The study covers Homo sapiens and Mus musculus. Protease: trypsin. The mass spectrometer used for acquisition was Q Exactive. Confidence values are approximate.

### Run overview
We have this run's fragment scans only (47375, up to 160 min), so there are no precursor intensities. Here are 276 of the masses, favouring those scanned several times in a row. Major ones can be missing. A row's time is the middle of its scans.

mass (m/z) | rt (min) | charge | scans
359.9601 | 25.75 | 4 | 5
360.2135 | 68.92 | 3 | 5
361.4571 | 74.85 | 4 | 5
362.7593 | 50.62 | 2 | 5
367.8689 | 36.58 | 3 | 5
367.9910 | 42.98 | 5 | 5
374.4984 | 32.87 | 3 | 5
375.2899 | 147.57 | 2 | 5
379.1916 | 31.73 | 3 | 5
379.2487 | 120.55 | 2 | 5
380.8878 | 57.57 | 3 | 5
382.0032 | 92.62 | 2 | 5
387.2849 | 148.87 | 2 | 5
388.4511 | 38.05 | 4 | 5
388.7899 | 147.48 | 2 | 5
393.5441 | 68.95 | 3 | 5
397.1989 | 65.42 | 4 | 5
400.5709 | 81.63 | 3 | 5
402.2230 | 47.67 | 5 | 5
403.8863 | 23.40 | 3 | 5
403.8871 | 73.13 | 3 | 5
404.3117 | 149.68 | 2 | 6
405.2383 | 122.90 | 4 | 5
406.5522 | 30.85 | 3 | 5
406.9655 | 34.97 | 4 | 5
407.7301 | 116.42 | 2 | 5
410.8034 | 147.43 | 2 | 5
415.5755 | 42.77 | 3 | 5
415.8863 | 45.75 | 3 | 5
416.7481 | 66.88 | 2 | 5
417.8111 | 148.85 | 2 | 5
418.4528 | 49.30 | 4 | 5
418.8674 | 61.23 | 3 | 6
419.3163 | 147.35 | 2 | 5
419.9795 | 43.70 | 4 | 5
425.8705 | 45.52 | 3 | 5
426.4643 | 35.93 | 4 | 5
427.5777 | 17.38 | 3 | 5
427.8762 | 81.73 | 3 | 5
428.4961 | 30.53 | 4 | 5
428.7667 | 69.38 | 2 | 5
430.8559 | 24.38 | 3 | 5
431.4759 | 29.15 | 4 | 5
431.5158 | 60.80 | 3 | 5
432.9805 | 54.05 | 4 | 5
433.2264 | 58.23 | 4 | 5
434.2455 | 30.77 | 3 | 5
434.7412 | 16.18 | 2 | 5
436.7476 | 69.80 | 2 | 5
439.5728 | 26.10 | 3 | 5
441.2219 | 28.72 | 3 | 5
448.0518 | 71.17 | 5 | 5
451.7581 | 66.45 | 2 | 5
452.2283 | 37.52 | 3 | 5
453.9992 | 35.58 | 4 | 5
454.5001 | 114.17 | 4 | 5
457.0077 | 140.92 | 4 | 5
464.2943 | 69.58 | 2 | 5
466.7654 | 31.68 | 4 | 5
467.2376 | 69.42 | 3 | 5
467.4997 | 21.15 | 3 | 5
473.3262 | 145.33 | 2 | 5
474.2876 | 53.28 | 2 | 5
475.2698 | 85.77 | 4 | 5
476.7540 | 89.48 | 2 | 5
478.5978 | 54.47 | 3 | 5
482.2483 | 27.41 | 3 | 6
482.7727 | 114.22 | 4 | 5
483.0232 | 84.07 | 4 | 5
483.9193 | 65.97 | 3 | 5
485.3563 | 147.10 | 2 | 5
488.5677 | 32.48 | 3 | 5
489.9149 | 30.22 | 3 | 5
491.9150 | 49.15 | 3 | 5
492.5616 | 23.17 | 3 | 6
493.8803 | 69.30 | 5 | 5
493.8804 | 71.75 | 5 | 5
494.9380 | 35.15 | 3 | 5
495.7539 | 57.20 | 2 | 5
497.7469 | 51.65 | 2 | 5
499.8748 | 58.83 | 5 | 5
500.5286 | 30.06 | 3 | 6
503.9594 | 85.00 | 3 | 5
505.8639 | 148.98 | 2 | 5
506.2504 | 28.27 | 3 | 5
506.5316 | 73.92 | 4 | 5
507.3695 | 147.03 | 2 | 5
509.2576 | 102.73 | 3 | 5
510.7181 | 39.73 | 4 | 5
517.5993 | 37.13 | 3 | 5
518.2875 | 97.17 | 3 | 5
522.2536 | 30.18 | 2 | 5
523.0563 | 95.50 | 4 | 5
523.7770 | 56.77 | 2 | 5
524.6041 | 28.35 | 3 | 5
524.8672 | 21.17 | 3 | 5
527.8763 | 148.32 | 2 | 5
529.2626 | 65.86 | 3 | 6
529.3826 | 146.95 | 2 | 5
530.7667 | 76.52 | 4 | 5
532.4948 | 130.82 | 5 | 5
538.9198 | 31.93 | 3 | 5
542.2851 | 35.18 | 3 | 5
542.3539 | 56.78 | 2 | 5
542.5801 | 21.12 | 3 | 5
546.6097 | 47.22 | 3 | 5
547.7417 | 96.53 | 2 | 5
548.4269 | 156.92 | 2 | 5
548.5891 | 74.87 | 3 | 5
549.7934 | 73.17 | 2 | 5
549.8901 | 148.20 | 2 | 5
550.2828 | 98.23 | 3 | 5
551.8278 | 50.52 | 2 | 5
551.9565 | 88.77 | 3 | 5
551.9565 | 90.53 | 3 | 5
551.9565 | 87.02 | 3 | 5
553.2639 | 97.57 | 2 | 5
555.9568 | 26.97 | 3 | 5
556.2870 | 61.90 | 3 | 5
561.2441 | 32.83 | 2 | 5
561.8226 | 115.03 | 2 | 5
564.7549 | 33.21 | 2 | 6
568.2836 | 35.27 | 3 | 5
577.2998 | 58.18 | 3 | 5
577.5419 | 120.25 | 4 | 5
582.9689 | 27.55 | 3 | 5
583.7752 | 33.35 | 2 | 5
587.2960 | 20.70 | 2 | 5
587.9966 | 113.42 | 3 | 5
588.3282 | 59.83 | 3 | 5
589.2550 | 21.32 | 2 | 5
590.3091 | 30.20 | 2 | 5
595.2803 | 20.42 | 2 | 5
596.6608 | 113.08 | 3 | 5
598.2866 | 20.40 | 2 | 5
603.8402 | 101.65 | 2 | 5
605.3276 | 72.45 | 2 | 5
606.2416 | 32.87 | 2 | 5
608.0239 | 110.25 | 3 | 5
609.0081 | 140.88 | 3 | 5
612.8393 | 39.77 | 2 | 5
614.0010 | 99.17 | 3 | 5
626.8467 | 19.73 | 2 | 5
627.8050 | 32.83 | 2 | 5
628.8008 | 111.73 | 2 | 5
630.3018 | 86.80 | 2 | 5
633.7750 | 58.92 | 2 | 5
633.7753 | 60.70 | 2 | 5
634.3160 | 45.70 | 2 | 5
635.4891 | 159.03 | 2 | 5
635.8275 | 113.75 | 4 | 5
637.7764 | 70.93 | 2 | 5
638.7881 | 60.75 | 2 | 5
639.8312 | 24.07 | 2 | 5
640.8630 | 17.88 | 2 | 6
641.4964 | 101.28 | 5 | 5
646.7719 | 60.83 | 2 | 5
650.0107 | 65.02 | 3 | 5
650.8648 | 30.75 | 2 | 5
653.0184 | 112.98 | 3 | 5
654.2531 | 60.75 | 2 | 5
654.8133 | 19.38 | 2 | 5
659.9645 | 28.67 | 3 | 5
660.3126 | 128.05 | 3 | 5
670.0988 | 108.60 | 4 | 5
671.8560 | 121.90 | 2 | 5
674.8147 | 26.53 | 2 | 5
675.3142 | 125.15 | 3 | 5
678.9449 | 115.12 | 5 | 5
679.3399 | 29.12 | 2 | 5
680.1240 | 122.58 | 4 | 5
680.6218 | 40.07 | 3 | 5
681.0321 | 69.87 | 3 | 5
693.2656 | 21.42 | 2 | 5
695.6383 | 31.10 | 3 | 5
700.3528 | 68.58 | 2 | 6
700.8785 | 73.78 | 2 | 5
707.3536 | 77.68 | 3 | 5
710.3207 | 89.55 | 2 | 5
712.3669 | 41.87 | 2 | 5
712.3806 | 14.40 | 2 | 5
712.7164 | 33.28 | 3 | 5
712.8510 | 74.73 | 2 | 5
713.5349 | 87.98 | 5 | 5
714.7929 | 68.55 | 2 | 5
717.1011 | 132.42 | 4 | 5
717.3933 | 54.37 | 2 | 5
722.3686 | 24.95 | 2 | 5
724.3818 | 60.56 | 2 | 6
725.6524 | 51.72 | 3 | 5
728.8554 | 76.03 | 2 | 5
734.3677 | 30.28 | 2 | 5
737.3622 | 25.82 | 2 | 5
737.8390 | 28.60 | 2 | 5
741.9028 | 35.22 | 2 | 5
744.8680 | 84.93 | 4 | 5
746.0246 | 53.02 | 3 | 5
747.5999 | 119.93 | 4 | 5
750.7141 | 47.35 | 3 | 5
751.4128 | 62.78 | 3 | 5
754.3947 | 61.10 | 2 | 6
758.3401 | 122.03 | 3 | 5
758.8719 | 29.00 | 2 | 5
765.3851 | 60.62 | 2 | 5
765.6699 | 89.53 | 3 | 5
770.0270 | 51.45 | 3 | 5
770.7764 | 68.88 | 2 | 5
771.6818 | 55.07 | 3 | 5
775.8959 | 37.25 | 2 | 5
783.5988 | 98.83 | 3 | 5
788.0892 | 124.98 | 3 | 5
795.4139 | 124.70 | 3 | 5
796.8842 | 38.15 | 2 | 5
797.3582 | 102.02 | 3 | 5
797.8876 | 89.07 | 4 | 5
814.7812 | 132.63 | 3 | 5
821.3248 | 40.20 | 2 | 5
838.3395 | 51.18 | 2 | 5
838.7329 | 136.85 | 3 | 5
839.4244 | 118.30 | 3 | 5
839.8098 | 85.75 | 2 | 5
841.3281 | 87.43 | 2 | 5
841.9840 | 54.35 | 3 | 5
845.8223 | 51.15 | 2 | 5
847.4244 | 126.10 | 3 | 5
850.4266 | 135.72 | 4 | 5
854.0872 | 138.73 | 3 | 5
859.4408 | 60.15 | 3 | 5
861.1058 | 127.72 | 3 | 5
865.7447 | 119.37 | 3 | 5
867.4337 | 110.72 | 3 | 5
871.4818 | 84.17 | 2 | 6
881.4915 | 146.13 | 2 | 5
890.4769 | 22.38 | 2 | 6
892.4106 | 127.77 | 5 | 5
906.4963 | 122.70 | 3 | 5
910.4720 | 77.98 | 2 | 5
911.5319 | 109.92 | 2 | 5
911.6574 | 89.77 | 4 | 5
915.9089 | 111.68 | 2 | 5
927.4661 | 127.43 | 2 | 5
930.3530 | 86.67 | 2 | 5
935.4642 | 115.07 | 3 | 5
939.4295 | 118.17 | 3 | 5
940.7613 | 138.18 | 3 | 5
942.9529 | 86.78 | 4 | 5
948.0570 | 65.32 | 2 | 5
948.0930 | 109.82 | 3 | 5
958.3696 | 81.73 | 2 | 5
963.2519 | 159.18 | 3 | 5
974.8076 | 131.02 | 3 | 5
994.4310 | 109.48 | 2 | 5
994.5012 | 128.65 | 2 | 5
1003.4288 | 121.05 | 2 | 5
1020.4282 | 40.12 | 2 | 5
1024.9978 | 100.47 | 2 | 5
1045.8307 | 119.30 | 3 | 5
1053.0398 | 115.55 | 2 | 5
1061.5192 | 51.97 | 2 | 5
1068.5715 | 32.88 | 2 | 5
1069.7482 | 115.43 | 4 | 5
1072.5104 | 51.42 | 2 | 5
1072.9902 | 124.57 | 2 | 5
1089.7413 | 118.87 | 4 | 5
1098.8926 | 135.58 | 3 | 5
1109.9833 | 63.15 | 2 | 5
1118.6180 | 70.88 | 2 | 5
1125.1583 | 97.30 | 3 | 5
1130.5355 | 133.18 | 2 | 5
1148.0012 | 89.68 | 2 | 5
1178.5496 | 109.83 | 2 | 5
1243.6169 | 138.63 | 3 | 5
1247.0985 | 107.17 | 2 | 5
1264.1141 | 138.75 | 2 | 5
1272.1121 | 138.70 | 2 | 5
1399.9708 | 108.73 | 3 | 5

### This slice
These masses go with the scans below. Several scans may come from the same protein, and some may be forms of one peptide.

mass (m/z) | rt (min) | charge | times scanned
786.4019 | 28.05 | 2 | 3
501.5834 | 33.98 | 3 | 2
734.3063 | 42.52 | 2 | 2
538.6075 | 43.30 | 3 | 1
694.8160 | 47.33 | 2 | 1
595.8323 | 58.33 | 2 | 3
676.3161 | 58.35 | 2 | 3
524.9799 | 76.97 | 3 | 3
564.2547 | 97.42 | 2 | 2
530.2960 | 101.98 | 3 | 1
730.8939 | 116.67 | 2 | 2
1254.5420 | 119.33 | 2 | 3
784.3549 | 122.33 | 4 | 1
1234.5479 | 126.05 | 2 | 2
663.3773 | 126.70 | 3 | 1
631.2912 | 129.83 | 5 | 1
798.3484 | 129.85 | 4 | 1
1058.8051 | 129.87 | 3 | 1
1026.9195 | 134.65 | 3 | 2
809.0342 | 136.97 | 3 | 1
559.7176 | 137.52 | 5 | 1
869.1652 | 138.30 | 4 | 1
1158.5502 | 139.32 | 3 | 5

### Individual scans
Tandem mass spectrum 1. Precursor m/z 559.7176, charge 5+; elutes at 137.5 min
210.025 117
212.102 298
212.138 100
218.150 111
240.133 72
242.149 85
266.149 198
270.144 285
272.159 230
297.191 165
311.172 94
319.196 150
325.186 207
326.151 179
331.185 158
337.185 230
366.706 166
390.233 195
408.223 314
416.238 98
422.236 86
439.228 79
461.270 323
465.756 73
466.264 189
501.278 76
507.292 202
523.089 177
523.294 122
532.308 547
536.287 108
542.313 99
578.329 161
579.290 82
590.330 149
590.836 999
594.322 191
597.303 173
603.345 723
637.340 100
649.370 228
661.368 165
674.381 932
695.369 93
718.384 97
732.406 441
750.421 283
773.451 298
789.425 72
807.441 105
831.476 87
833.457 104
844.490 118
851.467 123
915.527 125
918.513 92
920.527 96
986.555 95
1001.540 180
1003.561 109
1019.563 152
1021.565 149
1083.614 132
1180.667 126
Assigned peaks: 218.150 = y2 +AK, 319.196 = y3 +T, 390.233 = y4 +A, 461.270 = y5 +A, 532.308 = y6 +A, 603.345 = y7 +A, 674.381 = y8 +A, 773.451 = y9 +V, 844.490 = y10 +A, 915.527 = y11 +A, 986.555 = y12 +A, 1083.614 = y13 +P, 542.313 = y13++, 1180.667 = y14 +P, 590.836 = y14++, 272.159 = b3 +AVT, 466.264 = b5 +PP, 597.303 = b6 +M, 807.441 = b8 +PL, 920.527 = b9 +L, 1021.565 = b10 +T, 579.290 = b6-H2O, 789.425 = b8-H2O, 1003.561 = b10-H2O, 212.102 = internal-PGG, 240.133 = internal-PAA, 242.149 = internal-AAV, 266.149 = internal-PPA, 270.144 = internal-TPA, 311.172 = internal-PAAA, 325.186 = internal-PGGL, 326.151 = internal-PPM, 337.185 = internal-PPAA, 408.223 = internal-PPAAA, 422.236 = internal-PGGLP, 507.292 = internal-PPAAAV, 536.287 = internal-PPMPL, 649.370 = internal-PPMPLL
What it could be:
#1 AVTPPMPLLTPATPGGLPPAAAVAAAAATAK 0.99
From: Poly(U)-binding-splicing factor PUF60 (PUF60, Q9UHX1, Homo sapiens)

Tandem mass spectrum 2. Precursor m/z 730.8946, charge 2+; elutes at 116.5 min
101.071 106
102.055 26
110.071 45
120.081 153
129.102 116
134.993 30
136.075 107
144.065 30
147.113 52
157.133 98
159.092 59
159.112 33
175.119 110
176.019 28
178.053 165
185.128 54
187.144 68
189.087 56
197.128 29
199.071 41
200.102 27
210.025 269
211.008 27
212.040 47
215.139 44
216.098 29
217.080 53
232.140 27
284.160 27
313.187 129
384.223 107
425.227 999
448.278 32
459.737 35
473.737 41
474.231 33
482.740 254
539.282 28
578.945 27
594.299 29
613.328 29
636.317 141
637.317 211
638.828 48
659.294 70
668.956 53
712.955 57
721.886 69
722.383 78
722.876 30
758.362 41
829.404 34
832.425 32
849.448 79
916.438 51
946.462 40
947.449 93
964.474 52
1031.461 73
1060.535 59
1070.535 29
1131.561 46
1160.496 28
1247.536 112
Assigned peaks: 175.119 = y1 +R, 232.140 = y2 +G, 849.448 = y7, 425.227 = y7++, 964.474 = y8 +N(+0.98), 482.740 = y8++, 539.282 = y9++ +L, 638.828 = y11++ +QA, 185.128 = b2 +AI, 313.187 = b3 +Q, 384.223 = b4 +A, 832.425 = y7-NH3, 947.449 = y8-NH3, 474.231 = y8-NH3++, 1060.535 = y9-NH3, 1131.561 = y10-NH3, 157.133 = a2, 721.886 = precursor-H2O++, 722.383 = precursor-NH3++, 200.102 = internal-QA, 101.071 = imm Q, 120.081 = imm F, 159.092 = imm W
What it could be:
#1 AIQALN(+0.98)GRWFAGR 0.99
From: Poly(U)-binding-splicing factor PUF60 (PUF60, Q9UHX1, Homo sapiens)

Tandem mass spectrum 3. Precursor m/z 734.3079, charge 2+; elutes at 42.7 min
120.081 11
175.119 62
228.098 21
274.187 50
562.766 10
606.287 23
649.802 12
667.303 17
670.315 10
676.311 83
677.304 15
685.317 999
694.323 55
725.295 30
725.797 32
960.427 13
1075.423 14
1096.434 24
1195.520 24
Assigned peaks: 175.119 = y1 +R, 274.187 = y2 +V, 1075.423 = y9, 667.303 = y5-NH3, 562.766 = y10-H3PO4++, 606.287 = y11-H3PO4++, 649.802 = y12-H3PO4++, 228.098 = b3-H2O, 1096.434 = b11-H3PO4, 1195.520 = b12-H3PO4, 685.317 = precursor-H3PO4++, 725.295 = precursor-H2O++, 725.797 = precursor-NH3++, 120.081 = imm F
What it could be:
#1 ASSFSC(+57.02)GSSRS(+79.97)VR 0.40
#2 ASSFSC(+57.02)GSS(+79.97)RSVR 0.30
#3 ASSFSC(+57.02)GS(+79.97)SRSVR 0.15
#4 ASSFS(+79.97)C(+57.02)GSSRSVR 0.10

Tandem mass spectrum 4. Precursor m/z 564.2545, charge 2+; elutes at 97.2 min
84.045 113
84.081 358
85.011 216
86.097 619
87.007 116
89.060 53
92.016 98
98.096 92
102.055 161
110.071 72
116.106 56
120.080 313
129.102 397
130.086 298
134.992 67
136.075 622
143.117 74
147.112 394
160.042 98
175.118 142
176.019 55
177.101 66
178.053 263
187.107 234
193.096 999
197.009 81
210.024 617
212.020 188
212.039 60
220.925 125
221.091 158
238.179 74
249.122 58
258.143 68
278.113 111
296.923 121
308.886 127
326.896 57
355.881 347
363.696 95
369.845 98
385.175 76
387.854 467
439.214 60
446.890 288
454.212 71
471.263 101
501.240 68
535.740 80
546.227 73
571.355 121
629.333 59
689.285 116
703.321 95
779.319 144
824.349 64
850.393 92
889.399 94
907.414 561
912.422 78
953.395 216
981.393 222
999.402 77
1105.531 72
Assigned peaks: 147.112 = y1 +K, 439.214 = y3 +YE, 703.321 = y5 +IE(+21.98), 850.393 = y6 +F, 907.414 = y7 +G, 454.212 = y7++, 535.740 = y8++ +Y, 221.091 = b2 +GY, 278.113 = b3 +G, 689.285 = b6 +FIE(+21.98), 981.393 = b8 +YE, 129.102 = y1-H2O, 130.086 = y1-NH3, 258.143 = y2-H2O, 889.399 = y7-H2O, 193.096 = a2, 953.395 = a8, 84.045 = imm E-H2O, 84.081 = imm K-NH3, 86.097 = imm L/I, 102.055 = imm E, 120.080 = imm F, 136.075 = imm Y
What it could be:
#1 GYGFIEYEK and a sodium ion in place of a proton (+21.982 Da), position not fixed by the fragments 0.90
From: Poly(U)-binding-splicing factor PUF60 (PUF60, Q9UHX1, Homo sapiens)

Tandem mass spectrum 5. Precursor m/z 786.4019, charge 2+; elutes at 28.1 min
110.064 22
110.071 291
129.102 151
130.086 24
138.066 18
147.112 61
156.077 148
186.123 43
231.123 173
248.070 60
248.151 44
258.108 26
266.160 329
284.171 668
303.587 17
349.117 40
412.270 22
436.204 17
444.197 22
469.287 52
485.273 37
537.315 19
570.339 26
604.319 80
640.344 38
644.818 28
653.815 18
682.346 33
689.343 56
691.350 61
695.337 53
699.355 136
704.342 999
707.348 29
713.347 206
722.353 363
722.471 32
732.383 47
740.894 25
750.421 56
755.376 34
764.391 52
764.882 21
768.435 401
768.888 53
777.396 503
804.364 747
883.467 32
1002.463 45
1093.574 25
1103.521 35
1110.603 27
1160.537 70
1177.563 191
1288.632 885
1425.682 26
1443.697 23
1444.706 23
Assigned peaks: 147.112 = y1 +K, 284.171 = y2 +H, 412.270 = y3 +K, 469.287 = y4 +G, 570.339 = y5 +T, 768.435 = y7 +PT, 883.467 = y8 +D, 1110.603 = y10 +AR, 248.070 = b2 +SC(+57.02), 349.117 = b3 +T, 689.343 = b6 +LAR, 804.364 = b7 +D, 1002.463 = b9 +PT, 1103.521 = b10 +T, 1160.537 = b11 +G, 1288.632 = b12 +K, 644.818 = b12++, 1425.682 = b13 +H, 713.347 = b13++, 129.102 = y1-H2O, 130.086 = y1-NH3, 266.160 = y2-H2O, 750.421 = y7-H2O, 1093.574 = y10-NH3, 444.197 = b4-H2O, 704.342 = b13-H2O++, 777.396 = precursor-H2O++, 186.123 = internal-GK, 485.273 = internal-PTTGK, 110.071 = imm H
What it could be:
#1 SC(+57.02)TLARDPTTGKHK 0.98
From: Poly(U)-binding-splicing factor PUF60 (PUF60, Q9UHX1, Homo sapiens)

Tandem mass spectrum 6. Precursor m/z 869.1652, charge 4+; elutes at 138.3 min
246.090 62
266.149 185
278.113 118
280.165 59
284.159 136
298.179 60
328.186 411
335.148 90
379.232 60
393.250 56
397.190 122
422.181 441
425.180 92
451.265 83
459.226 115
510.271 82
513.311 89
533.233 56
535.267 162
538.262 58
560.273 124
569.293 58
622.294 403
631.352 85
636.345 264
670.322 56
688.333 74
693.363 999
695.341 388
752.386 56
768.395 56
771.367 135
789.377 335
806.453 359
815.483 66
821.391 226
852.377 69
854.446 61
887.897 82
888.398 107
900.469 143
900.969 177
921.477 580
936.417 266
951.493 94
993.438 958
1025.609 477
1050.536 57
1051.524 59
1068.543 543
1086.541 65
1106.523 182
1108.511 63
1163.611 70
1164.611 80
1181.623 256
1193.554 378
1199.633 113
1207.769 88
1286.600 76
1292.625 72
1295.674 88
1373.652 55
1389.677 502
Assigned peaks: 451.265 = y3 +YLR, 636.345 = y5 +GQ, 693.363 = y6 +G, 806.453 = y7 +L, 921.477 = y8 +D, 1068.543 = y9 +F, 1181.623 = y10 +L, 1295.674 = y11 +N, 278.113 = b3 +GYG, 425.180 = b4 +F, 538.262 = b5 +I, 1286.600 = b11, 852.377 = b15++, 887.897 = b16++ +A, 1050.536 = y9-H2O, 1051.524 = y9-NH3, 1163.611 = y10-H2O, 1164.611 = y10-NH3, 510.271 = a5, 888.398 = b16++ isotope
What it could be:
#1 GYGFIEYEKAQSSQDAVSSMNLFDLGGQYLR 0.99
From: Poly(U)-binding-splicing factor PUF60 (PUF60, Q9UHX1, Homo sapiens)

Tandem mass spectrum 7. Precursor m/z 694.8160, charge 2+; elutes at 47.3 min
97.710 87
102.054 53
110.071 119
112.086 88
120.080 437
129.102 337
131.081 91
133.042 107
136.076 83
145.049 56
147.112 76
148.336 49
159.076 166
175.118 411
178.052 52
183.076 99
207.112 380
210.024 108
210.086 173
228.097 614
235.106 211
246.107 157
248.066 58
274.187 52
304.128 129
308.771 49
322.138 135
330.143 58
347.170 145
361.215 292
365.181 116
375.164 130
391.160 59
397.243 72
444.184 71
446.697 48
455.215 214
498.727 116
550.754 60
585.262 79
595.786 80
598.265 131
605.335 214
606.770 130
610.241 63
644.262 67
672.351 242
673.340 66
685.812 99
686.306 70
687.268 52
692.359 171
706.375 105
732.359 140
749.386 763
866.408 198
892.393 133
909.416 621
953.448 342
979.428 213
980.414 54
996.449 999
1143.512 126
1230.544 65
Assigned peaks: 175.118 = y1 +R, 274.187 = y2 +V, 361.215 = y3 +S, 605.335 = y5 +SR(+0.98), 692.359 = y6 +S, 749.386 = y7 +G, 909.416 = y8 +C(+57.02), 455.215 = y8++, 996.449 = y9 +S, 498.727 = y9++, 1143.512 = y10 +F, 1230.544 = y11 +S, 159.076 = b2 +AS, 246.107 = b3 +S, 732.359 = y7-NH3, 892.393 = y8-NH3, 446.697 = y8-NH3++, 979.428 = y9-NH3, 606.770 = y11-H2O++, 228.097 = b3-H2O, 375.164 = b4-H2O, 131.081 = a2, 685.812 = precursor-H2O++, 686.306 = precursor-NH3++, 207.112 = internal-SF-CO, 235.106 = internal-SF, 248.066 = internal-SC(+57.02), 304.128 = internal-SSF-H2O, 322.138 = internal-SSF, 112.086 = imm R-NH3, 120.080 = imm F, 133.042 = imm C(cam)
What it could be:
#1 ASSFSC(+57.02)GSSR(+0.98)SVR 0.90

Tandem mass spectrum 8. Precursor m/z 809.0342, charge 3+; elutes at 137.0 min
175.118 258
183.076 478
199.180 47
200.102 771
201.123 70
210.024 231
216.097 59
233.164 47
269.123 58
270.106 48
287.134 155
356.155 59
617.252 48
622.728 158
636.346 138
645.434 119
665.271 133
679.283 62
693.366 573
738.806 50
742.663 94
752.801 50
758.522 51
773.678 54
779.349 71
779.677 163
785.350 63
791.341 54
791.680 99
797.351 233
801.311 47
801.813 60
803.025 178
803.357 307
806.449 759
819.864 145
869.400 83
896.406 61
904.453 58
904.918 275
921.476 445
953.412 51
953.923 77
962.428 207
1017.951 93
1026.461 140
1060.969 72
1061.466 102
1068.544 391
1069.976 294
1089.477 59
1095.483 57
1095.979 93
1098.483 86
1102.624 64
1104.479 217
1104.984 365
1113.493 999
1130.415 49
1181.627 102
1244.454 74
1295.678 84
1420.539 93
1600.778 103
Assigned peaks: none
What it could be: none found

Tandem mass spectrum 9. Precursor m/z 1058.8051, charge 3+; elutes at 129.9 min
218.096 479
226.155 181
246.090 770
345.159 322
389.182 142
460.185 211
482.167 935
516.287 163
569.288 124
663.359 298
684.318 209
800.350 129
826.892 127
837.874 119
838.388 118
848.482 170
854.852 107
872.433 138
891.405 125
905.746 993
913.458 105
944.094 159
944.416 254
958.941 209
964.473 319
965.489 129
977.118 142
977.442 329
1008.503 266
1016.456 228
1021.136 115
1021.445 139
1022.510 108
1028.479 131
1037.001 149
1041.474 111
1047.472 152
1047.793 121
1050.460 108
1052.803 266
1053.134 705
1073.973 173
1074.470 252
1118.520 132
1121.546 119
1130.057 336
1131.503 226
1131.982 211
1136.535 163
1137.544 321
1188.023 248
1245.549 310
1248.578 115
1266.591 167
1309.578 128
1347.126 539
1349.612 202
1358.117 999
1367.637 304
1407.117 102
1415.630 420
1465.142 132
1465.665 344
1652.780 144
Assigned peaks: none
What it could be: unassigned

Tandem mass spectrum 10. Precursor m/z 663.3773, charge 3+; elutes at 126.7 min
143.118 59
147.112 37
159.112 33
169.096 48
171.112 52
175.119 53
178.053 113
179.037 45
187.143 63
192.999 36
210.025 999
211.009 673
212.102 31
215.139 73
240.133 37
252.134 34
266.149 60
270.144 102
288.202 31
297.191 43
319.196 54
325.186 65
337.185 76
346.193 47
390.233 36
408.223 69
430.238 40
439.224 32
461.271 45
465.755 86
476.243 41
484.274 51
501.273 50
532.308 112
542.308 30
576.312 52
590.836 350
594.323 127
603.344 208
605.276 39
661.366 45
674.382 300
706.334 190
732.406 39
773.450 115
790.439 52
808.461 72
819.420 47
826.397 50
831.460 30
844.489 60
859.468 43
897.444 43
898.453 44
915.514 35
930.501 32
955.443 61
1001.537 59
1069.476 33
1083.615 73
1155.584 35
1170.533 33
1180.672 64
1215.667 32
Compared with scan 1, this peptide measures about 806.44 Da lighter. The peaks in common include that scan's y8, y9, y10, y11, y13, y13++, y14 and y14++.
Assigned peaks: 147.112 = y1 +K, 319.196 = y3 +TA, 390.233 = y4 +A, 461.271 = y5 +A, 532.308 = y6 +A, 603.344 = y7 +A, 674.382 = y8 +A, 773.450 = y9 +V, 844.489 = y10 +A, 915.514 = y11 +A, 1083.615 = y13 +PA, 542.308 = y13++, 1180.672 = y14 +P, 590.836 = y14++, 215.139 = b2 +LT, 484.274 = b5 +PAT, 808.461 = b9, 1215.667 = b14, 790.439 = b9-H2O, 187.143 = a2, 212.102 = internal-PGG, 240.133 = internal-PAA, 252.134 = internal-TPA-H2O, 266.149 = internal-PPA, 270.144 = internal-TPA, 325.186 = internal-PGGL, 337.185 = internal-PPAA, 408.223 = internal-PPAAA
What it could be:
#1 LTPATPGGLPPAAAVAAAAATAK 0.99
From: Poly(U)-binding-splicing factor PUF60 (PUF60, Q9UHX1, Homo sapiens)

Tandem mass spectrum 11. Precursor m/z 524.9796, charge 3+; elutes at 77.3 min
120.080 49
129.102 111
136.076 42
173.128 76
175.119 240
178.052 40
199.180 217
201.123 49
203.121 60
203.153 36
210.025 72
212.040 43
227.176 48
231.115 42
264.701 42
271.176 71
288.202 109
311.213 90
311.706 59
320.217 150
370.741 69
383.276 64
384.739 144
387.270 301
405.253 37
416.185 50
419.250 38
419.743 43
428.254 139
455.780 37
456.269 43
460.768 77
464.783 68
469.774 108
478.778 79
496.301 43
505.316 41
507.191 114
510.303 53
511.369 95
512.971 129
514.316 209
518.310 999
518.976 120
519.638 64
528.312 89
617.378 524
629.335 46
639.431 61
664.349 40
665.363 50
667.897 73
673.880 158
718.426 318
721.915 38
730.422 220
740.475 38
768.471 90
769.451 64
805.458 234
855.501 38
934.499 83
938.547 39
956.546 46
Assigned peaks: 175.119 = y1 +R, 288.202 = y2 +L, 387.270 = y3 +V, 518.310 = y4 +M, 617.378 = y5 +V, 718.426 = y6 +T, 805.458 = y7 +S, 934.499 = y8 +E, 673.880 = y11++ +RKQ, 730.422 = y12++ +L, 227.176 = b2 +LL, 383.276 = b3 +R, 511.369 = b4 +K, 639.431 = b5 +Q, 320.217 = b5++, 768.471 = b6 +E, 384.739 = b6++, 855.501 = b7 +S, 428.254 = b7++, 956.546 = b8 +T, 478.778 = b8++, 528.312 = b9++ +V, 271.176 = y2-NH3, 665.363 = y11-NH3++, 721.915 = y12-NH3++, 311.213 = b5-H2O++, 311.706 = b5-NH3++, 419.250 = b7-H2O++, 419.743 = b7-NH3++, 938.547 = b8-H2O, 469.774 = b8-H2O++, 199.180 = a2, 740.475 = a6, 518.976 = precursor-H2O+++, 173.128 = internal-TV-CO, 201.123 = internal-TV, 203.121 = internal-VM-CO, 231.115 = internal-VM
What it could be:
#1 LLRKQESTVMVLR 0.99
From: Poly(U)-binding-splicing factor PUF60 (PUF60, Q9UHX1, Homo sapiens)

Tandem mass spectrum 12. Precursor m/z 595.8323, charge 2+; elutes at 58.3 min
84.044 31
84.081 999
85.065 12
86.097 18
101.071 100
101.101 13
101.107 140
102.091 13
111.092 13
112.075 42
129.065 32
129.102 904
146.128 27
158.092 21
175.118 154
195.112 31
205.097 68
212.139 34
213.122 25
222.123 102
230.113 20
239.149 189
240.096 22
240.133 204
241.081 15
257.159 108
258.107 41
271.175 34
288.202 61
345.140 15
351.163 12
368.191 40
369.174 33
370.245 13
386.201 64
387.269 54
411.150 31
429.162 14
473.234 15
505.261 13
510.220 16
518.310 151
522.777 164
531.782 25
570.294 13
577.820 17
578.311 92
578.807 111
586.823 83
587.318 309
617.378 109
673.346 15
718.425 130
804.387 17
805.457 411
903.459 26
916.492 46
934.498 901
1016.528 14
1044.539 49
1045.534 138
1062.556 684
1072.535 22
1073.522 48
Relative to scan 11, this peptide measures about 382.27 Da lighter. The peaks in common include scan 11's y1, y2, y3, y4, y5, y6, y7 and y8. Shifted by that mass: that scan's b5 to 257.159 (b2 here), b6 to 386.201 (b3 here), b7 to 473.234 (b4 here).
Assigned peaks: 175.118 = y1 +R, 288.202 = y2 +L, 387.269 = y3 +V, 518.310 = y4 +M, 617.378 = y5 +V, 718.425 = y6 +T, 805.457 = y7 +S, 934.498 = y8 +E, 1062.556 = y9 +Q, 531.782 = y9++, 257.159 = b2 +KQ, 386.201 = b3 +E, 473.234 = b4 +S, 673.346 = b6 +TV, 804.387 = b7 +M, 903.459 = b8 +V, 158.092 = y1-NH3, 271.175 = y2-NH3, 370.245 = y3-NH3, 916.492 = y8-H2O, 1044.539 = y9-H2O, 1045.534 = y9-NH3, 522.777 = y9-H2O++, 239.149 = b2-H2O, 240.133 = b2-NH3, 368.191 = b3-H2O, 369.174 = b3-NH3, 101.107 = a1, 586.823 = precursor-H2O++, 587.318 = precursor-NH3++, 230.113 = internal-QE-CO, 240.096 = internal-QE-H2O, 258.107 = internal-QE, 345.140 = internal-QES, 84.044 = imm E-H2O, 84.081 = imm K-NH3, 86.097 = imm L/I, 101.071 = imm Q
What it could be:
#1 KQESTVMVLR 0.99
From: Poly(U)-binding-splicing factor PUF60 (PUF60, Q9UHX1, Homo sapiens)

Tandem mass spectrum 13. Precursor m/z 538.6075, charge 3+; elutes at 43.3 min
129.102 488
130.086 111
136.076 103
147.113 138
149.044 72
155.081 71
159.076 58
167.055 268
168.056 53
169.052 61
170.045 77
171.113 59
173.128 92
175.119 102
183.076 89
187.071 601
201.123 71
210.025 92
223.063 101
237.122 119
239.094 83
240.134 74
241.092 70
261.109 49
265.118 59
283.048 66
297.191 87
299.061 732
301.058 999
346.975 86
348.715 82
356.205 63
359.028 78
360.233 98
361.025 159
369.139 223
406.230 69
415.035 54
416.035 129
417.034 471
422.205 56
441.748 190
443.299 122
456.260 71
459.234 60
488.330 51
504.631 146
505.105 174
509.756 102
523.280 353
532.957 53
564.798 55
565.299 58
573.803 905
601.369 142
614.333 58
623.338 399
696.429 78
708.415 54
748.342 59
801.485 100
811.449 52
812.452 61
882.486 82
Assigned peaks: 147.113 = y1 +K, 360.233 = y3 +GR, 488.330 = y4 +K, 696.429 = y6 +AH, 348.715 = y6++, 811.449 = y7 +D, 406.230 = y7++, 882.486 = y8 +A, 441.748 = y8++, 523.280 = y9++ +Y, 573.803 = y10++ +T, 623.338 = y11++ +V, 183.076 = b2 +(-17.03)-QA, 369.139 = b4 +GE, 129.102 = y1-H2O, 130.086 = y1-NH3, 564.798 = y10-H2O++, 614.333 = y11-H2O++, 155.081 = a2, 136.076 = imm Y, 565.299 = y10-H2O++ isotope
What it could be:
#1 (-17.03)-QAGEVTYADAHKGRK 0.99
From: Serine/arginine-rich splicing factor 4 (SRSF4, Q08170, Homo sapiens)

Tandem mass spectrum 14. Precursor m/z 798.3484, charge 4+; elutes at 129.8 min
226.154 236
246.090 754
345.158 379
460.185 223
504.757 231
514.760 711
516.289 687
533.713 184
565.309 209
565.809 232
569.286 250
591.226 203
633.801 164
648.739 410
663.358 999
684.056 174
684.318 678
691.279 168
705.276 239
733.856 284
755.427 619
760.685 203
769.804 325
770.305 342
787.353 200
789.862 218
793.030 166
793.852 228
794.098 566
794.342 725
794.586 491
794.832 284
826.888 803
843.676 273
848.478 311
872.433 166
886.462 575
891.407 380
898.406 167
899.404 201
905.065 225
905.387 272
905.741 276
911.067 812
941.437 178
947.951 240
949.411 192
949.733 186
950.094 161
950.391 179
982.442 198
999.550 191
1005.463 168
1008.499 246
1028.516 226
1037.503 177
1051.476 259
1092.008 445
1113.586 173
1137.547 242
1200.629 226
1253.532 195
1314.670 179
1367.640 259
Assigned peaks: 516.289 = y5, 663.358 = y6 +F, 848.478 = y8 +GK, 1008.499 = y9 +C(+57.02), 504.757 = y9++, 1137.547 = y10 +E, 569.286 = y10++, 633.801 = y11++ +E, 1367.640 = y12 +T, 684.318 = y12++, 733.856 = y13++ +V, 826.888 = y15++ +GE, 891.407 = y16++ +E, 947.951 = y17++ +L, 1005.463 = y18++ +D, 1253.532 = y22++, 911.067 = y24+++ +PK, 949.411 = y25+++ +D, 982.442 = y26+++ +V, 246.090 = b2 +NM, 345.158 = b3 +V, 460.185 = b4 +D, 533.713 = b9++, 591.226 = b10++ +D, 648.739 = b11++ +D, 705.276 = b12++ +L, 769.804 = b13++ +E, 789.862 = y14-NH3++, 793.852 = precursor-H2O++++, 794.098 = precursor-NH3++++, 226.154 = internal-PK, 770.305 = b13++ isotope, 794.342 = precursor-NH3++++ isotope, 794.586 = precursor-NH3++++ 2nd isotope, 794.832 = precursor-NH3++++ 3rd isotope
What it could be:
#1 NMVDPKDIDDDLEGEVTEEC(+57.02)GKFGAVNR, carrying a potassium ion in place of a proton (+37.956 Da) at an undetermined site 0.90
From: Poly(U)-binding-splicing factor PUF60 (PUF60, Q9UHX1, Homo sapiens)

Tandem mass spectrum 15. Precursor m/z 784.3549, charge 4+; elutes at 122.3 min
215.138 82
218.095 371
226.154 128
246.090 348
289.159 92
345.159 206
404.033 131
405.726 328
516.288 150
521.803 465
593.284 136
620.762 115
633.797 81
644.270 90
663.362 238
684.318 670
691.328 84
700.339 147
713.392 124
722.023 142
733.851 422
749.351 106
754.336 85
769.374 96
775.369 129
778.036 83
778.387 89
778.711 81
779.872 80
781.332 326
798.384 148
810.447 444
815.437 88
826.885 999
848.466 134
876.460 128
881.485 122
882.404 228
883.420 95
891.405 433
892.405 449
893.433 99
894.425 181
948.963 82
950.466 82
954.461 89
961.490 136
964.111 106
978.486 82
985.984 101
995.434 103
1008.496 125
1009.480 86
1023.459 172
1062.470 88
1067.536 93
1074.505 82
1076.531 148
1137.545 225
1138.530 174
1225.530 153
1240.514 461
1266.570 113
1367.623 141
Assigned peaks: 289.159 = y2 +NR, 516.288 = y5 +GAV, 663.362 = y6 +F, 848.466 = y8 +GK, 1008.496 = y9 +C(+57.02), 1137.545 = y10 +E, 1266.570 = y11 +E, 633.797 = y11++, 1367.623 = y12 +T, 684.318 = y12++, 733.851 = y13++ +V, 798.384 = y14++ +E, 826.885 = y15++ +G, 891.405 = y16++ +E, 1225.530 = y22++, 892.405 = y24+++ +PK, 246.090 = b2 +NM, 345.159 = b3 +V, 1240.514 = b11, 620.762 = b11++, 882.404 = y16-H2O++, 218.095 = a2, 226.154 = internal-PK
What it could be:
#1 NMVDPKDID(-18.01)DDLEGEVTEEC(+57.02)GKFGAVNR 0.20
#2 NMVDPKDIDD(-18.01)DLEGEVTEEC(+57.02)GKFGAVNR 0.20
#3 NMVDPKDIDDD(-18.01)LEGEVTEEC(+57.02)GKFGAVNR 0.20
#4 NMVDPKD(-18.01)IDDDLEGEVTEEC(+57.02)GKFGAVNR 0.20
#5 anything else 0.20
From: Poly(U)-binding-splicing factor PUF60 (PUF60, Q9UHX1, Homo sapiens), if the peptide is right

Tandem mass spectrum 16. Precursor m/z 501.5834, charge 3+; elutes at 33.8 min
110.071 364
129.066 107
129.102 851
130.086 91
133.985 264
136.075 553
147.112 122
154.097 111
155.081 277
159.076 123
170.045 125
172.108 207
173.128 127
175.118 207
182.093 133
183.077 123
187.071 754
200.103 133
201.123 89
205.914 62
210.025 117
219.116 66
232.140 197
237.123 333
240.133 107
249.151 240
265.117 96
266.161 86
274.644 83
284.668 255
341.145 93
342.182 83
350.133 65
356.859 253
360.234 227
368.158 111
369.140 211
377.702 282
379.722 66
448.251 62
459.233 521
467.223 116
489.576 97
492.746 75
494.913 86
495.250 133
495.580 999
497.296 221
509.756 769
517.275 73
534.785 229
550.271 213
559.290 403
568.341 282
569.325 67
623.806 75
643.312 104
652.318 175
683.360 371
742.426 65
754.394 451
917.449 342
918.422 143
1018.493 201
Assigned peaks: 175.118 = y1 +R, 232.140 = y2 +G, 360.234 = y3 +K, 497.296 = y4 +H, 249.151 = y4++, 284.668 = y5++ +A, 683.360 = y6 +D, 342.182 = y6++, 754.394 = y7 +A, 377.702 = y7++, 917.449 = y8 +Y, 459.233 = y8++, 509.756 = y9++ +T, 559.290 = y10++ +V, 623.806 = y11++ +E, 652.318 = y12++ +G, 200.103 = b2 +QA, 643.312 = y12-H2O++, 182.093 = b2-H2O, 183.077 = b2-NH3, 368.158 = b4-H2O, 369.140 = b4-NH3, 467.223 = b5-H2O, 172.108 = a2, 495.580 = precursor-H2O+++, 129.066 = internal-AG, 159.076 = internal-GE-CO, 173.128 = internal-VT-CO, 187.071 = internal-GE, 201.123 = internal-VT, 237.123 = internal-TY-CO, 265.117 = internal-TY, 266.161 = internal-HK, 350.133 = internal-YAD, 110.071 = imm H, 136.075 = imm Y
What it could be:
#1 QAGEVTYADAHKGR 0.99
From: Serine/arginine-rich splicing factor 4 (SRSF4, Q08170, Homo sapiens)

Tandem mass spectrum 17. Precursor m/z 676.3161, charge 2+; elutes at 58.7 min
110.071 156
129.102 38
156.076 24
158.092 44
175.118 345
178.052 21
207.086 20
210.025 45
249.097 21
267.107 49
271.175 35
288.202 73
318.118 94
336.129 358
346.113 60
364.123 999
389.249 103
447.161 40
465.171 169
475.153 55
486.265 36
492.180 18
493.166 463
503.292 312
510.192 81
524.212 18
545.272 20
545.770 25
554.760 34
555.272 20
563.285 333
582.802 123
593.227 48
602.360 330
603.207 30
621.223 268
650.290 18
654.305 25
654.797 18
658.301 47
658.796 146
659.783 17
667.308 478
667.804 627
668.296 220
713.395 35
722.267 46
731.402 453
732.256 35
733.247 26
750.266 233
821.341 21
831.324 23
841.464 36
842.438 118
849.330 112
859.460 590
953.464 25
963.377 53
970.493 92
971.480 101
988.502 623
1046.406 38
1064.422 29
Assigned peaks: 175.118 = y1 +R, 288.202 = y2 +L, 389.249 = y3 +T, 503.292 = y4 +N, 602.360 = y5 +V, 731.402 = y6 +E, 492.180 = b4, 621.223 = b5 +E, 750.266 = b6 +E, 849.330 = b7 +V, 963.377 = b8 +N, 1064.422 = b9 +T, 158.092 = y1-NH3, 271.175 = y2-NH3, 486.265 = y4-NH3, 713.395 = y6-H2O, 842.438 = y7-H2O, 971.480 = y8-H2O, 346.113 = b3-NH3, 475.153 = b4-NH3, 603.207 = b5-H2O, 732.256 = b6-H2O, 831.324 = b7-H2O, 1046.406 = b9-H2O, 593.227 = a5, 722.267 = a6, 821.341 = a7, 667.308 = precursor-H2O++, 667.804 = precursor-NH3++, 249.097 = internal-HE-H2O, 267.107 = internal-HE, 510.192 = internal-NHEE, 110.071 = imm H
What it could be:
#1 (-17.03)-QNHEEEVNTLR 0.99
From: Keratin, type I cuticular Ha3-II (Krt33b, Q61897, Mus musculus) (or a close relative), a common contaminant

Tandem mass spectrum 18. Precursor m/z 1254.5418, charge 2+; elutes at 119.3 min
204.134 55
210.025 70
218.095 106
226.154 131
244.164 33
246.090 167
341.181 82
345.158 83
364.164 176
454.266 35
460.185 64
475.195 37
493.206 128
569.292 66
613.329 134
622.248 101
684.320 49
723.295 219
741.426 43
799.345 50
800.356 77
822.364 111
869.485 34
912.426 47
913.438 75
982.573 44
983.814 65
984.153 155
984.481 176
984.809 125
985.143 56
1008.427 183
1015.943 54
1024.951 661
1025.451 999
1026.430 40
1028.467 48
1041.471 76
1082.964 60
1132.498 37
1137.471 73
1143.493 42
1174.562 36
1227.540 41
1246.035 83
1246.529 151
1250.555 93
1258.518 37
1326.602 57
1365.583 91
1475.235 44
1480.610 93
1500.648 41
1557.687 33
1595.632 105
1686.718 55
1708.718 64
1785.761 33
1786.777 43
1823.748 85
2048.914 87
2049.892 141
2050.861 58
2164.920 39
Compared with scan 14, the neutral mass is about 682.30 Da lighter. The peaks in common include scan 14's b2, b3 and b4.
Assigned peaks: 204.134 = y2 +GK, 364.164 = y3 +C(+57.02), 493.206 = y4 +E, 622.248 = y5 +E, 723.295 = y6 +T, 822.364 = y7 +V, 1008.427 = y9 +GE, 1137.471 = y10 +E, 1250.555 = y11 +L, 1365.583 = y12 +D, 1480.610 = y13 +D, 1595.632 = y14 +D, 1708.718 = y15 +I, 1823.748 = y16 +D, 1024.951 = y18++ +PK, 246.090 = b2 +NM, 345.158 = b3 +V, 460.185 = b4 +D, 800.356 = b7 +PKD, 913.438 = b8 +I, 1028.467 = b9 +D, 1143.493 = b10 +D, 1258.518 = b11 +D, 1500.648 = b13 +LE, 1686.718 = b15 +GE, 475.195 = y4-H2O, 1015.943 = y18-H2O++, 218.095 = a2, 1246.035 = precursor-NH3++, 226.154 = internal-PK, 341.181 = internal-DPK, 454.266 = internal-PKDI, 569.292 = internal-PKDID, 684.320 = internal-PKDIDD, 1025.451 = y18++ isotope, 1246.529 = precursor-NH3++ isotope
What it could be:
#1 NMVDPKDIDDDLEGEVTEEC(+57.02)GK 0.99
From: Poly(U)-binding-splicing factor PUF60 (PUF60, Q9UHX1, Homo sapiens)

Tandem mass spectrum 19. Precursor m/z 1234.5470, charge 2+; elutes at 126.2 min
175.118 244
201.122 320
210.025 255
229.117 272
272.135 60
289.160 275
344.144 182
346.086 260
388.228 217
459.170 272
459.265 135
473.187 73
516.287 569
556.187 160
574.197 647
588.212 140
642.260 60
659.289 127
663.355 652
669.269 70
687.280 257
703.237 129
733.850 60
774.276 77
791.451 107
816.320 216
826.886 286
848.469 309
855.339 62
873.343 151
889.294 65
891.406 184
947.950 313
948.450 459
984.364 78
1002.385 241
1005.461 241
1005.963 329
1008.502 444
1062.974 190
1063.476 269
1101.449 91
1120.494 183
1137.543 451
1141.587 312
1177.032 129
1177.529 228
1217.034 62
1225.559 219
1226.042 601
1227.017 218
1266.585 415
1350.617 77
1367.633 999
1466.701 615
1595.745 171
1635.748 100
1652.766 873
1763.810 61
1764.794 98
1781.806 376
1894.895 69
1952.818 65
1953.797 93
Relative to scan 14, this peptide measures about 722.29 Da lighter. The peaks in common include scan 14's y9, y10, y12, y13++, y15++, y16++, y17++ and y18++.
Assigned peaks: 175.118 = y1 +R, 289.160 = y2 +N, 388.228 = y3 +V, 459.265 = y4 +A, 516.287 = y5 +G, 663.355 = y6 +F, 791.451 = y7 +K, 848.469 = y8 +G, 1008.502 = y9 +C(+57.02), 1137.543 = y10 +E, 1266.585 = y11 +E, 1367.633 = y12 +T, 1466.701 = y13 +V, 733.850 = y13++, 1595.745 = y14 +E, 1652.766 = y15 +G, 826.886 = y15++, 1781.806 = y16 +E, 891.406 = y16++, 1894.895 = y17 +L, 947.950 = y17++, 1005.461 = y18++ +D, 1062.974 = y19++ +D, 1120.494 = y20++ +D, 1177.032 = y21++ +I, 229.117 = b2 +DI, 344.144 = b3 +D, 459.170 = b4 +D, 574.197 = b5 +D, 687.280 = b6 +L, 816.320 = b7 +E, 873.343 = b8 +G, 1002.385 = b9 +E, 1101.449 = b10 +V, 272.135 = y2-NH3, 1350.617 = y12-NH3, 1635.748 = y15-NH3, 1763.810 = y16-H2O, 1764.794 = y16-NH3, 556.187 = b5-H2O, 669.269 = b6-H2O, 855.339 = b8-H2O, 201.122 = a2, 659.289 = a6, 346.086 = internal-DDD, 473.187 = internal-DDLE, 948.450 = y17++ isotope, 1005.963 = y18++ isotope, 1063.476 = y19++ isotope, 1177.529 = y21++ isotope
What it could be:
#1 DIDDDLEGEVTEEC(+57.02)GKFGAVNR 0.99
From: Poly(U)-binding-splicing factor PUF60 (PUF60, Q9UHX1, Homo sapiens)

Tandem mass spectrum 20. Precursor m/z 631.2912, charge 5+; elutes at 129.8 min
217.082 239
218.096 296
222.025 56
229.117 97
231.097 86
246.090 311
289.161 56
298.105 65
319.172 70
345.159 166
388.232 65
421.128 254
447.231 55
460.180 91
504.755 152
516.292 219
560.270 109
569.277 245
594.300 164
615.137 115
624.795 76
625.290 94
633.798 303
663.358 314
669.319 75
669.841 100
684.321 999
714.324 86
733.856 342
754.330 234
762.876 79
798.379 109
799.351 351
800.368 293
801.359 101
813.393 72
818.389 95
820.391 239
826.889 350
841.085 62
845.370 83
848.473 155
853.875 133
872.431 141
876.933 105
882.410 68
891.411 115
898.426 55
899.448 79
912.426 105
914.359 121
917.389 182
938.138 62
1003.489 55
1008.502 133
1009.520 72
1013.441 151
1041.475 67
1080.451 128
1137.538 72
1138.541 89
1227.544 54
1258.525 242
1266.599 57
Relative to scan 14, this peptide measures about 37.94 Da lighter. Shared peaks include that scan's y9++, y10, y10++, y11++, y12++, y13++, y15++ and y16++.
Assigned peaks: 289.161 = y2 +NR, 388.232 = y3 +V, 516.292 = y5 +GA, 663.358 = y6 +F, 848.473 = y8 +GK, 1008.502 = y9 +C(+57.02), 504.755 = y9++, 1137.538 = y10 +E, 569.277 = y10++, 1266.599 = y11 +E, 633.798 = y11++, 684.321 = y12++ +T, 733.856 = y13++ +V, 798.379 = y14++ +E, 826.889 = y15++ +G, 891.411 = y16++ +E, 246.090 = b2 +NM, 345.159 = b3 +V, 800.368 = b7, 1258.525 = b11, 560.270 = y10-H2O++, 624.795 = y11-H2O++, 625.290 = y11-NH3++, 882.410 = y16-H2O++, 218.096 = a2, 229.117 = internal-DI, 231.097 = internal-TE, 1138.541 = y10 isotope
What it could be:
#1 NMVDPKDIDDDLEGEVTEEC(+57.02)GKFGAVNR 0.99
From: Poly(U)-binding-splicing factor PUF60 (PUF60, Q9UHX1, Homo sapiens)

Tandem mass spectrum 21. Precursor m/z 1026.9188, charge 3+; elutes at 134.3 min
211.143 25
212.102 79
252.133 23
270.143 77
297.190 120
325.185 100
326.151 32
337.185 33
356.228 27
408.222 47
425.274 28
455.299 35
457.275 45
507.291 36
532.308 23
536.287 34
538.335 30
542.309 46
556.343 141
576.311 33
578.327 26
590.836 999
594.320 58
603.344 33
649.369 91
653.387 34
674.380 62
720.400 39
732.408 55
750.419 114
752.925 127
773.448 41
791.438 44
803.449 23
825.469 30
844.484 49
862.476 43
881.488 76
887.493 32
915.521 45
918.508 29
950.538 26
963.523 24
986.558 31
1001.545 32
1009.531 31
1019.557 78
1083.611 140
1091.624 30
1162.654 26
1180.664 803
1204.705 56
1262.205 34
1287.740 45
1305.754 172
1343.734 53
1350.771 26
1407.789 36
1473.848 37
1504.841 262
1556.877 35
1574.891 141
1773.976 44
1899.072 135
Relative to scan 1, the neutral mass is about 284.18 Da heavier. Recurring here: that scan's y9, y10, y11, y12, y13, y13++, y14 and y14++. Moved by the same mass: that scan's b3 to 556.343 (b6 here), b6 to 881.488 (b9 here), b8 to 1091.624 (b11 here), b9 to 1204.705 (b12 here), b10 to 1305.754 (b13 here).
Assigned peaks: 532.308 = y6, 603.344 = y7 +A, 674.380 = y8 +A, 773.448 = y9 +V, 844.484 = y10 +A, 915.521 = y11 +A, 986.558 = y12 +A, 1083.611 = y13 +P, 542.309 = y13++, 1180.664 = y14 +P, 590.836 = y14++, 1350.771 = y16 +GL, 1407.789 = y17 +G, 1504.841 = y18 +P, 752.925 = y18++, 803.449 = y19++ +T, 1773.976 = y21 +PA, 887.493 = y21++, 1262.205 = y28++, 356.228 = b4, 455.299 = b5 +V, 556.343 = b6 +T, 881.488 = b9 +PPM, 1091.624 = b11 +PL, 1204.705 = b12 +L, 1305.754 = b13 +T, 1473.848 = b15 +PA, 1574.891 = b16 +T, 1899.072 = b20, 1162.654 = y14-H2O, 538.335 = b6-H2O, 1287.740 = b13-H2O, 1556.877 = b16-H2O, 211.143 = internal-PL, 212.102 = internal-PGG, 252.133 = internal-TPA-H2O, 270.143 = internal-TPA, 325.185 = internal-PGGL, 326.151 = internal-PPM, 337.185 = internal-PPAA, 408.222 = internal-PPAAA, 425.274 = internal-PLLT, 507.291 = internal-PPAAAV, 536.287 = internal-PPMPL, 649.369 = internal-PPMPLL
What it could be:
#1 VGKAVTPPMPLLTPATPGGLPPAAAVAAAAATAK 0.99
From: Poly(U)-binding-splicing factor PUF60 (PUF60, Q9UHX1, Homo sapiens)

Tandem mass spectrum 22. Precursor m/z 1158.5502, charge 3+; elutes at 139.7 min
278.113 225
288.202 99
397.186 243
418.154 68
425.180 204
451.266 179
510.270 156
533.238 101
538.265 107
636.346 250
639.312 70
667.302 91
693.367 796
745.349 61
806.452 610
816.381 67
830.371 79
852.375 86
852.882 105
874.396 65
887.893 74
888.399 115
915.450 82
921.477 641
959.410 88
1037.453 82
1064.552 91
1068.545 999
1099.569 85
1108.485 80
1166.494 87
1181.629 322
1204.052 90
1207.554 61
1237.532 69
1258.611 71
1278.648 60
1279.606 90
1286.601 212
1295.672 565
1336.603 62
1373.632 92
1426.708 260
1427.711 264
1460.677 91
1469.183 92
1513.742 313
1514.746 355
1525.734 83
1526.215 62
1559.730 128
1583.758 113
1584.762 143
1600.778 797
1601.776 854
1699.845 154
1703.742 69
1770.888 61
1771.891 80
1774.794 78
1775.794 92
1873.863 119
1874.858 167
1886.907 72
Same neutral mass as scan 6, at another charge. The peaks in common include that scan's y3, y5, y6, y7, y8, y9, y10 and y11.
Assigned peaks: 288.202 = y2 +LR, 451.266 = y3 +Y, 636.346 = y5 +GQ, 693.367 = y6 +G, 806.452 = y7 +L, 921.477 = y8 +D, 1068.545 = y9 +F, 1181.629 = y10 +L, 1295.672 = y11 +N, 1426.708 = y12 +M, 1513.742 = y13 +S, 1600.778 = y14 +S, 1699.845 = y15 +V, 1770.888 = y16 +A, 278.113 = b3 +GYG, 425.180 = b4 +F, 538.265 = b5 +I, 667.302 = b6 +E, 830.371 = b7 +Y, 959.410 = b8 +E, 1286.601 = b11 +KAQ, 1373.632 = b12 +S, 1460.677 = b13 +S, 1703.742 = b15 +QD, 852.375 = b15++, 1774.794 = b16 +A, 887.893 = b16++, 1873.863 = b17 +V, 1278.648 = y11-NH3, 1583.758 = y14-NH3, 397.186 = a4, 510.270 = a5, 639.312 = a6, 1258.611 = a11, 418.154 = internal-SSQD, 852.882 = b15++ isotope, 888.399 = b16++ isotope, 1427.711 = y12 isotope, 1514.746 = y13 isotope, 1584.762 = y14-NH3 isotope, 1601.776 = y14 isotope, 1771.891 = y16 isotope, 1775.794 = b16 isotope, 1874.858 = b17 isotope
What it could be:
#1 GYGFIEYEKAQSSQDAVSSMNLFDLGGQYLR 0.99
From: Poly(U)-binding-splicing factor PUF60 (PUF60, Q9UHX1, Homo sapiens)

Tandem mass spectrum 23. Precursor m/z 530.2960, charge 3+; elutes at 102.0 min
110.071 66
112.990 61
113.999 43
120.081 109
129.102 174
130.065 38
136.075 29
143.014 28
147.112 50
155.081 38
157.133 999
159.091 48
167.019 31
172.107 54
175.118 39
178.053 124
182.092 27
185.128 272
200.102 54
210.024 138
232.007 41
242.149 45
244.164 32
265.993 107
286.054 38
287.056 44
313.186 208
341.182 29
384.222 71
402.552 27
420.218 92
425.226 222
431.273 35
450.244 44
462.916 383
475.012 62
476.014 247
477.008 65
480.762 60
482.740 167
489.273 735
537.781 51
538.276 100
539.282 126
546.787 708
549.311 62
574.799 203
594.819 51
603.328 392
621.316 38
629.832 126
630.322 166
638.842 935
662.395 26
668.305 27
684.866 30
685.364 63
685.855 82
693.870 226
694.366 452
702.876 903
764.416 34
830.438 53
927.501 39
Against scan 2, this peptide measures about 128.09 Da heavier. Recurring here: that scan's b2, b3 and b4. Shifted by that mass, divided by the ion's charge: that scan's y7++ to 489.273 (y8++ here), y8++ to 546.787 (y9++ here), y9++ to 603.328 (y10++ here), y11++ to 702.876 (y12++ here).
Assigned peaks: 147.112 = y1 +K, 431.273 = y4 +AGR, 764.416 = y6 +WF, 489.273 = y8++ +GR, 546.787 = y9++ +N(+0.98), 603.328 = y10++ +L, 638.842 = y11++ +A, 702.876 = y12++ +Q, 185.128 = b2 +AI, 313.186 = b3 +Q, 384.222 = b4 +A, 129.102 = y1-H2O, 172.107 = y3-NH3++, 480.762 = y8-NH3++, 538.276 = y9-NH3++, 594.819 = y10-NH3++, 694.366 = y12-NH3++, 157.133 = a2, 200.102 = internal-QA, 242.149 = internal-IQ, 120.081 = imm F, 159.091 = imm W
What it could be:
#1 AIQALN(+0.98)GRWFAGRK 0.99
From: Poly(U)-binding-splicing factor PUF60 (PUF60, Q9UHX1, Homo sapiens)

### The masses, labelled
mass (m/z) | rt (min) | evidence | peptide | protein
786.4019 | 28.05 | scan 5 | SC(+57.02)TLARDPTTGKHK | PUF60
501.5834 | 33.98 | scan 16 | QAGEVTYADAHKGR | SRSF4
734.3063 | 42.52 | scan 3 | ASSFSC(+57.02)GSSRS(+79.97)VR (site uncertain) | -
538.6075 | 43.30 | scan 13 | (-17.03)-QAGEVTYADAHKGRK | SRSF4
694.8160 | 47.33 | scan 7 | ASSFSC(+57.02)GSSR(+0.98)SVR | -
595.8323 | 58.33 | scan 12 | KQESTVMVLR | PUF60
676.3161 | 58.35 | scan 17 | (-17.03)-QNHEEEVNTLR | Krt33b of Mus musculus (or a close relative), a contaminant
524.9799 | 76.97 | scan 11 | LLRKQESTVMVLR | PUF60
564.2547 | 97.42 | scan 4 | GYGFIEYEK with a sodium ion in place of a proton (+21.982 Da) (unlocalised) | PUF60
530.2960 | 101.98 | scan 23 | AIQALN(+0.98)GRWFAGRK | PUF60
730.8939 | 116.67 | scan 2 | AIQALN(+0.98)GRWFAGR | PUF60
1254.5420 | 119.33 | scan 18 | NMVDPKDIDDDLEGEVTEEC(+57.02)GK | PUF60
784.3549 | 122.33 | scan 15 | NMVDPKDID(-18.01)DDLEGEVTEEC(+57.02)GKFGAVNR (only a guess) | PUF60, if the peptide is right
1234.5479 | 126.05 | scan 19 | DIDDDLEGEVTEEC(+57.02)GKFGAVNR | PUF60
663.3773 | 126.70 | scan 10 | LTPATPGGLPPAAAVAAAAATAK | PUF60
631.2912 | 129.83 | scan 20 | NMVDPKDIDDDLEGEVTEEC(+57.02)GKFGAVNR | PUF60
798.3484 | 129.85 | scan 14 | NMVDPKDIDDDLEGEVTEEC(+57.02)GKFGAVNR + a potassium ion in place of a proton (+37.956 Da) (site open) | PUF60
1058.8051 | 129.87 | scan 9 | not assigned | -
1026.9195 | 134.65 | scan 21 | VGKAVTPPMPLLTPATPGGLPPAAAVAAAAATAK | PUF60
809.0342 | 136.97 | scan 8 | not assigned | -
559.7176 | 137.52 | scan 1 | AVTPPMPLLTPATPGGLPPAAAVAAAAATAK | PUF60
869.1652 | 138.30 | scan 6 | GYGFIEYEKAQSSQDAVSSMNLFDLGGQYLR | PUF60
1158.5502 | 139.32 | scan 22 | GYGFIEYEKAQSSQDAVSSMNLFDLGGQYLR | PUF60

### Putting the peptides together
- Scans 1, 2, 4, 5, 6, 10, 11, 12, 14, 18, 19, 20, 21, 22 and 23: 13 peptides of Poly(U)-binding-splicing factor PUF60 (PUF60, Q9UHX1, Homo sapiens). These scans cover residues 254-332, 455-495 and 528-541 of its 559 residues. Scan 15 may belong here too.
- Scans 13 and 16: 2 peptides of Serine/arginine-rich splicing factor 4 (SRSF4, Q08170, Homo sapiens). These scans cover residues 126-140 of its 494 residues.